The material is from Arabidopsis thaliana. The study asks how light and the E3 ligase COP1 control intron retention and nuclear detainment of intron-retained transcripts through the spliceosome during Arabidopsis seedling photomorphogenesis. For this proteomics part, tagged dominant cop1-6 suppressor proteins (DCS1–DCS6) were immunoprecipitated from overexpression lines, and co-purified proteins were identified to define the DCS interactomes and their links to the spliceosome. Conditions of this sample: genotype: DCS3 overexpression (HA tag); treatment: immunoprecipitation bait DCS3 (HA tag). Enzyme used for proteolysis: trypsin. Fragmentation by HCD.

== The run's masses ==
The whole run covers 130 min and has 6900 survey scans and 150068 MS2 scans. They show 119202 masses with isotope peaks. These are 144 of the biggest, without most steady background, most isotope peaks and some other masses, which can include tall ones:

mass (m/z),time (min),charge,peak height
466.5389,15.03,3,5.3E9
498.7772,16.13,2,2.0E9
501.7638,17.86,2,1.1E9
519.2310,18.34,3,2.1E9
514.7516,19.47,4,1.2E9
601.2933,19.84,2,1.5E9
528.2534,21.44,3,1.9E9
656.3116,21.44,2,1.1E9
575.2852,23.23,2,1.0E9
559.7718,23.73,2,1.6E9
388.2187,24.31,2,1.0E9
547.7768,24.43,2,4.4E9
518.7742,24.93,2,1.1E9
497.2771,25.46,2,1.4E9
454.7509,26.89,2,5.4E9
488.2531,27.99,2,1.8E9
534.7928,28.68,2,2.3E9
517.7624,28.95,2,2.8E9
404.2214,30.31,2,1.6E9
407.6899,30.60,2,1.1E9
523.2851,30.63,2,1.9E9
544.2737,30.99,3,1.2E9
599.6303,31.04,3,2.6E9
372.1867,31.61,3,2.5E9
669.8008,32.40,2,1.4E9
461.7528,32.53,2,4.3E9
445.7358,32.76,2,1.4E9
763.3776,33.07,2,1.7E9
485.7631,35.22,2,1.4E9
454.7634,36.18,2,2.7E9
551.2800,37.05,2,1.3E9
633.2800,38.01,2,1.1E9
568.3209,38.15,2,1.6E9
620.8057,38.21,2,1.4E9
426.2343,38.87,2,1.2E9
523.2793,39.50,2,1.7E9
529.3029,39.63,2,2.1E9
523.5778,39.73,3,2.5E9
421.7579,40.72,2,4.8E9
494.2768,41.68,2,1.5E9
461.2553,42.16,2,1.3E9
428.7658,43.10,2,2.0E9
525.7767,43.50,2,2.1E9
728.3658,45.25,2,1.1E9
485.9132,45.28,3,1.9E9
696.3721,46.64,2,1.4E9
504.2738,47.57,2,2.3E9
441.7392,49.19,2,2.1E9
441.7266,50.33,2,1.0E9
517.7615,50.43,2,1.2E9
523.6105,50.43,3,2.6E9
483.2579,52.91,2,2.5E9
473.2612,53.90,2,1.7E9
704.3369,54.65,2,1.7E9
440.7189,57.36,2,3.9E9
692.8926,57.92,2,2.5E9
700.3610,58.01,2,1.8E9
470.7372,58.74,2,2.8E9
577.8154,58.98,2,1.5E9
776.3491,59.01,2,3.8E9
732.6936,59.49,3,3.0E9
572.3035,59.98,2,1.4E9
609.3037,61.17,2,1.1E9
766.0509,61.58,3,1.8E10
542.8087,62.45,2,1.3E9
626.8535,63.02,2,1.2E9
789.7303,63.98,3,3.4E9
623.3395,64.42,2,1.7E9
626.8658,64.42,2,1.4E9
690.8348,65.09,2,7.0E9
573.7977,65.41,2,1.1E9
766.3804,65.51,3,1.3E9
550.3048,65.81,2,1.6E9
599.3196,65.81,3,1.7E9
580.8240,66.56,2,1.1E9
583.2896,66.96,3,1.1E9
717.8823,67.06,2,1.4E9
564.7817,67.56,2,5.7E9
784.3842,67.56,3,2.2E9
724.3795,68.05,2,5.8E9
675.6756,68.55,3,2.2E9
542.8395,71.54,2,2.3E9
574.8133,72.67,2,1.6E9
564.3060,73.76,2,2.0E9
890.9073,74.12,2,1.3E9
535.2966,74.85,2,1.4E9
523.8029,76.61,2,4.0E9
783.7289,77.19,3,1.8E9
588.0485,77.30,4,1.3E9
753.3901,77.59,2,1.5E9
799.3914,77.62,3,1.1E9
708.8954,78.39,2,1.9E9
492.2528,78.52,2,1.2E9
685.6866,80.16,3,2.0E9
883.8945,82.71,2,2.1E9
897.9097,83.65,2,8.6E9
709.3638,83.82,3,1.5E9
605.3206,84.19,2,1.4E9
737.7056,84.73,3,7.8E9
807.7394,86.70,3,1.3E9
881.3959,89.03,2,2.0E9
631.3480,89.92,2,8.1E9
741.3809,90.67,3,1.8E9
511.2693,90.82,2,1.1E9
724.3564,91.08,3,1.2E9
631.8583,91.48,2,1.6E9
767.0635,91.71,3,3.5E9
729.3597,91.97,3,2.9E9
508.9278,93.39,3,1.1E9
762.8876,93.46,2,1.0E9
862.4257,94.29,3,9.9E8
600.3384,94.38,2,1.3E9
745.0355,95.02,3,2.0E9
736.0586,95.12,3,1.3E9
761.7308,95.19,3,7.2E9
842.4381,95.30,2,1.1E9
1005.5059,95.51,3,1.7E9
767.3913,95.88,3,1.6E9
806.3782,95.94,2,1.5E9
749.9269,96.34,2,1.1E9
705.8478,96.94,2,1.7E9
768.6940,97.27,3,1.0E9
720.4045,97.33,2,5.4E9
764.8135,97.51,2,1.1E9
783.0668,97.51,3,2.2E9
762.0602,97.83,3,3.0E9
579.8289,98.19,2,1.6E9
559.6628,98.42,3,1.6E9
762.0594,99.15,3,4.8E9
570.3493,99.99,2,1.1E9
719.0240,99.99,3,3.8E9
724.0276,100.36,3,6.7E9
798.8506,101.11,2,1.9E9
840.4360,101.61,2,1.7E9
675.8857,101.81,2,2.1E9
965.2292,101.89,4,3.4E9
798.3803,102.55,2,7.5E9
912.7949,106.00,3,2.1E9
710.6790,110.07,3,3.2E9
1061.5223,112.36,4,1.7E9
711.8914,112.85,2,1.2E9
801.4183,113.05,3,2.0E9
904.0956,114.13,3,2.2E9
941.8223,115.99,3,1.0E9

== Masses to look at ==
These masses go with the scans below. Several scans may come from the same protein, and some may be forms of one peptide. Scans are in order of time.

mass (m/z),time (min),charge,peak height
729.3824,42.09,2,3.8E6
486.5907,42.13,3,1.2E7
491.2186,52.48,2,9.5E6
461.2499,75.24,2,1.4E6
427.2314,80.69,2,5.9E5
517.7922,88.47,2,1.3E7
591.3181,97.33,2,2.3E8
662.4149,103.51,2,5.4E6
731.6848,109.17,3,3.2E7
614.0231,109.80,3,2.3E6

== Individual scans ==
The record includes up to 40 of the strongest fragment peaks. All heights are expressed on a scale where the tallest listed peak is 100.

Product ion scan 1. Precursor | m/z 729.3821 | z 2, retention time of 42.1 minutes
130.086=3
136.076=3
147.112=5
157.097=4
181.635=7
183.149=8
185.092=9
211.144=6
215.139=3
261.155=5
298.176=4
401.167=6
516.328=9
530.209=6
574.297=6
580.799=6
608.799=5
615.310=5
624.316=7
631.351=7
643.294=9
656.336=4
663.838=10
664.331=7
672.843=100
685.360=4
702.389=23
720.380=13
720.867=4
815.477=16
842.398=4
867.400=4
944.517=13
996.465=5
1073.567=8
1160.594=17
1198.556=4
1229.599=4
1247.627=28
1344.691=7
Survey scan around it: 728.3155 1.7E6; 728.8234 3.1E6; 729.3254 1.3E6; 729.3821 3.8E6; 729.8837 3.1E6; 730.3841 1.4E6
Possible sequences:
1. IPSSEEIADRVNK | very strong
Ion assignments:
130.086=3 y1-NH3
136.076=3 unknown
147.112=5 y1
157.097=4 int(PS-CO)
181.635=7 unknown
183.149=8 a2
185.092=9 int(PS)
211.144=6 b2
215.139=3 unknown
261.155=5 y2
298.176=4 b3
401.167=6 int(PSSE)
516.328=9 y4
530.209=6 int(PSSEE)
574.297=6 unknown
580.799=6 y10++
608.799=5 unknown
615.310=5 y11-H2O++
624.316=7 y11++
631.351=7 y5
643.294=9 b6
656.336=4 b12++
663.838=10 y12-H2O++
664.331=7 y12-NH3++
672.843=100 y12++
685.360=4 y6-NH3
702.389=23 y6
720.380=13 precursor-H2O++
720.867=4 precursor-NH3++
815.477=16 y7
842.398=4 unknown
867.400=4 unknown
944.517=13 y8
996.465=5 unknown
1073.567=8 y9
1160.594=17 y10
1198.556=4 unknown
1229.599=4 y11-H2O
1247.627=28 y11
1344.691=7 y12

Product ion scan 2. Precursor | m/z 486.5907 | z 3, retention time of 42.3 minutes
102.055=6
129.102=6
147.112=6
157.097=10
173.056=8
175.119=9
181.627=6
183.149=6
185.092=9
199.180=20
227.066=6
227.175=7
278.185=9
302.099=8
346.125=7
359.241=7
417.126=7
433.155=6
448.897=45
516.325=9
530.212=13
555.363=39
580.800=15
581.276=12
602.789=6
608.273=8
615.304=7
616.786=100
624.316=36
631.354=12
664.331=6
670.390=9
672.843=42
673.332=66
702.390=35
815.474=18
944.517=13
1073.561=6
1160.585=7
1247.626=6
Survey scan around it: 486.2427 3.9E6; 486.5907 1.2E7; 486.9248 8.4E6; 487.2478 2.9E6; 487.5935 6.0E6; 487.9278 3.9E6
The same neutral mass as scan 1, at another charge and at about the same time. The peaks in common include scan 1's y7, y8, y9, y10, y10++, y11, y11++ and y12++.
Possible sequences:
1. IPSSEEIADRVNK | very strong
Ion assignments:
102.055=6 imm(E)
129.102=6 y1-H2O
147.112=6 y1
157.097=10 unknown
173.056=8 unknown
175.119=9 unknown
181.627=6 unknown
183.149=6 a2
185.092=9 unknown
199.180=20 unknown
227.066=6 unknown
227.175=7 unknown
278.185=9 unknown
302.099=8 unknown
346.125=7 int(SEE)
359.241=7 unknown
417.126=7 unknown
433.155=6 int(SSEE)
448.897=45 y12+++
516.325=9 y4
530.212=13 int(PSSEE)
555.363=39 unknown
580.800=15 y10++
581.276=12 unknown
602.789=6 unknown
608.273=8 unknown
615.304=7 unknown
616.786=100 unknown
624.316=36 y11++
631.354=12 y5
664.331=6 y12-NH3++
670.390=9 unknown
672.843=42 y12++
673.332=66 unknown
702.390=35 y6
815.474=18 y7
944.517=13 y8
1073.561=6 y9
1160.585=7 y10
1247.626=6 y11

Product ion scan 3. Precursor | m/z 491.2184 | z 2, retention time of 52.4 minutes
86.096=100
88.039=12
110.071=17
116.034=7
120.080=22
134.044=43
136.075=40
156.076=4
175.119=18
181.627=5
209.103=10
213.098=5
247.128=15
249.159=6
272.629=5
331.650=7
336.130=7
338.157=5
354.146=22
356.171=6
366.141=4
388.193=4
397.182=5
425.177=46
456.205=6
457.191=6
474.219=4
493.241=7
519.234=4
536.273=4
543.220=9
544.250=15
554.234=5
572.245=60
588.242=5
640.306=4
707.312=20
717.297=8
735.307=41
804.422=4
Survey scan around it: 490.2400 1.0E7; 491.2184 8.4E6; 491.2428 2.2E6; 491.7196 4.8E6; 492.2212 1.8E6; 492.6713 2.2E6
Possible sequences:
1. SEHAFYLD | very strong
Ion assignments:
86.096=100 imm(L/I)
88.039=12 imm(D)
110.071=17 imm(H)
116.034=7 y1-H2O
120.080=22 imm(F)
134.044=43 y1
136.075=40 imm(Y)
156.076=4 unknown
175.119=18 unknown
181.627=5 unknown
209.103=10 int(HA)
213.098=5 unknown
247.128=15 y2
249.159=6 unknown
272.629=5 unknown
331.650=7 unknown
336.130=7 b3-H2O
338.157=5 unknown
354.146=22 unknown
356.171=6 int(HAF)
366.141=4 unknown
388.193=4 unknown
397.182=5 a4
425.177=46 b4
456.205=6 unknown
457.191=6 unknown
474.219=4 unknown
493.241=7 unknown
519.234=4 int(HAFY)
536.273=4 unknown
543.220=9 unknown
544.250=15 a5
554.234=5 b5-H2O
572.245=60 b5
588.242=5 unknown
640.306=4 unknown
707.312=20 a6
717.297=8 b6-H2O
735.307=41 b6
804.422=4 unknown

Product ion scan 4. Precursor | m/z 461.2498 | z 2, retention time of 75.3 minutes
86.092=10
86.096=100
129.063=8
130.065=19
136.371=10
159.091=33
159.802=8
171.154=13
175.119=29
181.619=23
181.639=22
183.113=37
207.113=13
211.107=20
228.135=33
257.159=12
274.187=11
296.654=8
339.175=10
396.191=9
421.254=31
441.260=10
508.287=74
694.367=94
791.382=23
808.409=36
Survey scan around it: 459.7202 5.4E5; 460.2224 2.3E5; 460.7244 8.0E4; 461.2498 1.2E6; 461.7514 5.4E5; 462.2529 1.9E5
Possible sequences:
1. LNWSFVR | very strong
Ion assignments:
86.092=10 unknown
86.096=100 imm(L/I)
129.063=8 unknown
130.065=19 unknown
136.371=10 unknown
159.091=33 imm(W)
159.802=8 unknown
171.154=13 unknown
175.119=29 y1
181.619=23 unknown
181.639=22 unknown
183.113=37 unknown
207.113=13 unknown
211.107=20 b2-NH3
228.135=33 b2
257.159=12 y2-NH3
274.187=11 y2
296.654=8 unknown
339.175=10 y5-NH3++
396.191=9 y6-NH3++
421.254=31 y3
441.260=10 unknown
508.287=74 y4
694.367=94 y5
791.382=23 y6-NH3
808.409=36 y6

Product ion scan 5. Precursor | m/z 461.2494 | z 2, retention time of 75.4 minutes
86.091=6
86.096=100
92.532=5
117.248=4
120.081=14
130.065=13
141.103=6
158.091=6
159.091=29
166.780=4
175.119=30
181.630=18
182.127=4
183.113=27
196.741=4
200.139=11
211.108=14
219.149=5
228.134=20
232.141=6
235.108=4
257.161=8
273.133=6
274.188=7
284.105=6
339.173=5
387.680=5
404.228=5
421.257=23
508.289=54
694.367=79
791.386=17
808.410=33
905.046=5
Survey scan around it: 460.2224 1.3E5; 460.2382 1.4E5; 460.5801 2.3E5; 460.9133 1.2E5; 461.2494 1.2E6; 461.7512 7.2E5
The same precursor as scan 4 and at about the same time. The peaks in common include scan 4's b2, y1, y2, y3, y4, y5 and y6.
Possible sequences:
1. LNWSFVR | very strong
Ion assignments:
86.091=6 unknown
86.096=100 imm(L/I)
92.532=5 unknown
117.248=4 unknown
120.081=14 imm(F)
130.065=13 unknown
141.103=6 unknown
158.091=6 y1-NH3
159.091=29 imm(W)
166.780=4 unknown
175.119=30 y1
181.630=18 unknown
182.127=4 unknown
183.113=27 unknown
196.741=4 unknown
200.139=11 a2
211.108=14 b2-NH3
219.149=5 unknown
228.134=20 b2
232.141=6 unknown
235.108=4 int(SF)
257.161=8 y2-NH3
273.133=6 unknown
274.188=7 y2
284.105=6 unknown
339.173=5 y5-NH3++
387.680=5 unknown
404.228=5 y3-NH3
421.257=23 y3
508.289=54 y4
694.367=79 y5
791.386=17 y6-NH3
808.410=33 y6
905.046=5 unknown

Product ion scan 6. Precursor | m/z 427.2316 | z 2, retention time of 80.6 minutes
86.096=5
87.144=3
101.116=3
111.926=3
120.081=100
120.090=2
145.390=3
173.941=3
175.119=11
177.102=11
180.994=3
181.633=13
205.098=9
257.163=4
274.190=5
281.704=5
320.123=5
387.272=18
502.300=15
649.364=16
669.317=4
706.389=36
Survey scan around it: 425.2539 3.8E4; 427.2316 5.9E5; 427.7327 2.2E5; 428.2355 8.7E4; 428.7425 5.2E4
Possible sequences:
1. FGFDLVR | very strong
Ion assignments:
86.096=5 imm(L/I)
87.144=3 unknown
101.116=3 unknown
111.926=3 unknown
120.081=100 imm(F)
120.090=2 unknown
145.390=3 unknown
173.941=3 unknown
175.119=11 y1
177.102=11 a2
180.994=3 unknown
181.633=13 unknown
205.098=9 b2
257.163=4 y2-NH3
274.190=5 y2
281.704=5 unknown
320.123=5 int(GFD)
387.272=18 y3
502.300=15 y4
649.364=16 y5
669.317=4 unknown
706.389=36 y6

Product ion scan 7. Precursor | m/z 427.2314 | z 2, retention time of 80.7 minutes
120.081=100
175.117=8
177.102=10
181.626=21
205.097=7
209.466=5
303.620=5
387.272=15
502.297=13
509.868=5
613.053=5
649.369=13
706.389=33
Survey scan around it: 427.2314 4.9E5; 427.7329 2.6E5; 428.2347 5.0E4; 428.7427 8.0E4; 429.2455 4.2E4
The same precursor as scan 6 and at about the same time. The peaks in common include scan 6's b2, y1, y3, y4, y5 and y6.
Possible sequences:
1. FGFDLVR | very strong
Ion assignments:
120.081=100 imm(F)
175.117=8 y1
177.102=10 a2
181.626=21 unknown
205.097=7 b2
209.466=5 unknown
303.620=5 unknown
387.272=15 y3
502.297=13 y4
509.868=5 unknown
613.053=5 unknown
649.369=13 y5
706.389=33 y6

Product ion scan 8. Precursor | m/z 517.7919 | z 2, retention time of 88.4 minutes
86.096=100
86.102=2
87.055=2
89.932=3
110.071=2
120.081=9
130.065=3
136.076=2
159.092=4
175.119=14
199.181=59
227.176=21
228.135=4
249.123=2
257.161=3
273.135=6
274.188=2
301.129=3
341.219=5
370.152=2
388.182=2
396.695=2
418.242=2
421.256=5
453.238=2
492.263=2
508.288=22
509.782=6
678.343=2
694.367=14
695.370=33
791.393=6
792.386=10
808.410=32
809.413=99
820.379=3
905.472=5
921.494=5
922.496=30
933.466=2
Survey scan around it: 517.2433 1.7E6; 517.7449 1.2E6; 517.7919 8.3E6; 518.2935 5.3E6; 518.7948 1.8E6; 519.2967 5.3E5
Against scan 4, the neutral mass is about 113.08 Da heavier. Shared peaks include that scan's y1, y2, y3, y4, y5 and y6. Shifted by that mass: scan 4's b2 to 341.22 (b3 here).
Possible sequences:
1. ILNWSFVR | very strong
Ion assignments:
86.096=100 imm(L/I)
86.102=2 unknown
87.055=2 imm(N)
89.932=3 unknown
110.071=2 unknown
120.081=9 imm(F)
130.065=3 unknown
136.076=2 unknown
159.092=4 imm(W)
175.119=14 y1
199.181=59 a2
227.176=21 b2
228.135=4 int(LN)
249.123=2 unknown
257.161=3 y2-NH3
273.135=6 int(NW-CO)
274.188=2 y2
301.129=3 int(NW)
341.219=5 b3
370.152=2 unknown
388.182=2 unknown
396.695=2 unknown
418.242=2 unknown
421.256=5 y3
453.238=2 unknown
492.263=2 unknown
508.288=22 y4
509.782=6 unknown
678.343=2 unknown
694.367=14 y5
695.370=33 unknown
791.393=6 unknown
792.386=10 unknown
808.410=32 y6
809.413=99 unknown
820.379=3 unknown
905.472=5 unknown
921.494=5 y7
922.496=30 unknown
933.466=2 unknown

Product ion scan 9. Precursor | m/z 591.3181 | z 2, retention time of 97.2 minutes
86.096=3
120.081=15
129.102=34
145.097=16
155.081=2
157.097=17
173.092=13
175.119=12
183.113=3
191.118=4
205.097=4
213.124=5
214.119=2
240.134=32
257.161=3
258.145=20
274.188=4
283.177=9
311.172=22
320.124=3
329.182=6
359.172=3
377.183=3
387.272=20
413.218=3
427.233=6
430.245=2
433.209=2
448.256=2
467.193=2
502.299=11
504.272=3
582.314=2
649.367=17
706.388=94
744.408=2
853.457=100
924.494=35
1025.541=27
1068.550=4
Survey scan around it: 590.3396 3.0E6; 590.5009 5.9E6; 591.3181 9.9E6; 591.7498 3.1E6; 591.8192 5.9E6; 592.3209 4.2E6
Relative to scan 6, this peptide measures about 328.17 Da heavier. Recurring here: that scan's y1, y2, y3, y4, y5 and y6.
Possible sequences:
1. GVTAFGFDLVR | very strong
Ion assignments:
86.096=3 imm(L/I)
120.081=15 imm(F)
129.102=34 a2
145.097=16 int(TA-CO)
155.081=2 int(TA-H2O)
157.097=17 b2
173.092=13 int(TA)
175.119=12 y1
183.113=3 unknown
191.118=4 unknown
205.097=4 int(FG)
213.124=5 unknown
214.119=2 unknown
240.134=32 b3-H2O
257.161=3 y2-NH3
258.145=20 b3
274.188=4 y2
283.177=9 unknown
311.172=22 b4-H2O
320.124=3 int(GFD)
329.182=6 b4
359.172=3 unknown
377.183=3 int(TAFG)
387.272=20 y3
413.218=3 unknown
427.233=6 y7++
430.245=2 unknown
433.209=2 int(GFDL)
448.256=2 unknown
467.193=2 int(FGFD)
502.299=11 y4
504.272=3 y9-H2O++
582.314=2 precursor-H2O++
649.367=17 y5
706.388=94 y6
744.408=2 unknown
853.457=100 y7
924.494=35 y8
1025.541=27 y9
1068.550=4 unknown

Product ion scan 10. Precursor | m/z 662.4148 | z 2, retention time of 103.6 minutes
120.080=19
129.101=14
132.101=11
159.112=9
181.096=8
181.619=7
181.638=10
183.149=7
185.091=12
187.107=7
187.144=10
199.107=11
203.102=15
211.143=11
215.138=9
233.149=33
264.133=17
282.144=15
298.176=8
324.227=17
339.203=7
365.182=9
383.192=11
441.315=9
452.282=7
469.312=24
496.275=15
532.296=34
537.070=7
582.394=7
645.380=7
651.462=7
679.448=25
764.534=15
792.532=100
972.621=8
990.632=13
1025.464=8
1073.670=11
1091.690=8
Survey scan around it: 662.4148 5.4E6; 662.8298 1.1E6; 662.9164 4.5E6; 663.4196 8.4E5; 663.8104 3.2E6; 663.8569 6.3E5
Possible sequences:
1. KLNLPILPTTTI | very strong
Ion assignments:
120.080=19 unknown
129.101=14 unknown
132.101=11 y1
159.112=9 unknown
181.096=8 int(PT-H2O)
181.619=7 unknown
181.638=10 unknown
183.149=7 int(LP-CO)
185.091=12 int(TT-H2O)
187.107=7 unknown
187.144=10 unknown
199.107=11 int(PT)
203.102=15 int(TT)
211.143=11 int(LP)
215.138=9 y2-H2O
233.149=33 y2
264.133=17 unknown
282.144=15 unknown
298.176=8 unknown
324.227=17 int(LPI)
339.203=7 b3-NH3
365.182=9 unknown
383.192=11 unknown
441.315=9 a4
452.282=7 b4-NH3
469.312=24 b4
496.275=15 unknown
532.296=34 y5
537.070=7 unknown
582.394=7 unknown
645.380=7 y6
651.462=7 unknown
679.448=25 b6
764.534=15 a7
792.532=100 b7
972.621=8 b9-H2O
990.632=13 b9
1025.464=8 unknown
1073.670=11 b10-H2O
1091.690=8 unknown

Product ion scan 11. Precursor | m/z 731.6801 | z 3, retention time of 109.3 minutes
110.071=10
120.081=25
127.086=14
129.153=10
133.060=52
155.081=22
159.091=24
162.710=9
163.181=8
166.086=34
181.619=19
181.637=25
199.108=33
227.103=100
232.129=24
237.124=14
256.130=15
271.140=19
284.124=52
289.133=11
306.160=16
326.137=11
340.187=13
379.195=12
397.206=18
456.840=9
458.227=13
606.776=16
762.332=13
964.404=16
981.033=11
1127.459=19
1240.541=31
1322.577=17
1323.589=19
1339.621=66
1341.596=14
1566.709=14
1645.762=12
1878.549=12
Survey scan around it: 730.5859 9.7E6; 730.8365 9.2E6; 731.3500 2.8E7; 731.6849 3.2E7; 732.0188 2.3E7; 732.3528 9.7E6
Possible sequences:
1. WFDTNYHYIVPELGPEVN | strong
Ion assignments:
110.071=10 imm(H)
120.081=25 imm(F)
127.086=14 unknown
129.153=10 unknown
133.060=52 y1
155.081=22 unknown
159.091=24 imm(W)
162.710=9 unknown
163.181=8 unknown
166.086=34 unknown
181.619=19 unknown
181.637=25 unknown
199.108=33 unknown
227.103=100 unknown
232.129=24 y2
237.124=14 unknown
256.130=15 unknown
271.140=19 unknown
284.124=52 int(GPE)
289.133=11 unknown
306.160=16 a2
326.137=11 unknown
340.187=13 int(PEL)
379.195=12 unknown
397.206=18 int(PELG)
456.840=9 unknown
458.227=13 y4
606.776=16 unknown
762.332=13 unknown
964.404=16 b7
981.033=11 unknown
1127.459=19 b8
1240.541=31 b9
1322.577=17 b10-NH3
1323.589=19 b10-NH3 M+1
1339.621=66 b10
1341.596=14 unknown
1566.709=14 unknown
1645.762=12 unknown
1878.549=12 unknown

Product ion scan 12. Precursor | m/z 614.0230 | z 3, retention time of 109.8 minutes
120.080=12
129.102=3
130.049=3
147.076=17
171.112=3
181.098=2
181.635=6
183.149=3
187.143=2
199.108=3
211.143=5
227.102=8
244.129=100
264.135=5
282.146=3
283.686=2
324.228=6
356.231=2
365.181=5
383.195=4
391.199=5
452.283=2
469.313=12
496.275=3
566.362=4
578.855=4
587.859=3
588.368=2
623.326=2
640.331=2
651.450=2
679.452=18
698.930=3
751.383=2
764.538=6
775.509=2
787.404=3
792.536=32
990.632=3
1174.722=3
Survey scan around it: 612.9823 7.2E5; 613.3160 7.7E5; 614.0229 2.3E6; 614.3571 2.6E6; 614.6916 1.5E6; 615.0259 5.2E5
Relative to scan 10, the neutral mass is about 516.23 Da heavier. Shared peaks include that scan's b4, b6, b7 and b9.
Possible sequences:
1. KLNLPILPTTTIGSFPQ | very strong
Ion assignments:
120.080=12 imm(F)
129.102=3 unknown
130.049=3 y1-NH3
147.076=17 y1
171.112=3 int(IG)
181.098=2 int(PT-H2O)
181.635=6 unknown
183.149=3 int(LP-CO)
187.143=2 unknown
199.108=3 int(PT)
211.143=5 int(LP)
227.102=8 y2-NH3
244.129=100 y2
264.135=5 unknown
282.146=3 unknown
283.686=2 b5++
324.228=6 int(LPI)
356.231=2 b3
365.181=5 unknown
383.195=4 unknown
391.199=5 y3
452.283=2 b4-NH3
469.313=12 b4
496.275=3 unknown
566.362=4 b5
578.855=4 unknown
587.859=3 b11-H2O++
588.368=2 unknown
623.326=2 unknown
640.331=2 unknown
651.450=2 unknown
679.452=18 b6
698.930=3 unknown
751.383=2 unknown
764.538=6 a7
775.509=2 b7-NH3
787.404=3 unknown
792.536=32 b7
990.632=3 b9
1174.722=3 b11-H2O

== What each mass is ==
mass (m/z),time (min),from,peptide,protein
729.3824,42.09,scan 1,IPSSEEIADRVNK,MS1
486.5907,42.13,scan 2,IPSSEEIADRVNK,MS1
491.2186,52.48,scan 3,SEHAFYLD,MS1
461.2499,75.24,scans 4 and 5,LNWSFVR,MS1 (or a close relative)
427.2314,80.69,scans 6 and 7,FGFDLVR,MS1 (or a close relative)
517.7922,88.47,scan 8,ILNWSFVR,MS1 (or a close relative)
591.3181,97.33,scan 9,GVTAFGFDLVR,MS1 (or a close relative)
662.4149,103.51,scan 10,KLNLPILPTTTI,MS1 (or a close relative)
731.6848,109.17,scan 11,WFDTNYHYIVPELGPEVN,MS1
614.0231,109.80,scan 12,KLNLPILPTTTIGSFPQ,MS1 (or a close relative)

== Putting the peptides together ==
- Scans 1, 2, 3, 4, 5, 6, 7, 8, 9, 10, 11 and 12: 9 peptides of 5-methyltetrahydropteroyltriglutamate--homocysteine methyltransferase 1 (MS1, O50008). These scans cover residues 112-129, 260-270, 426-442, 564-571, 618-625 and 705-717 of its 765 residues. 6 of the peptides could also come from a close relative.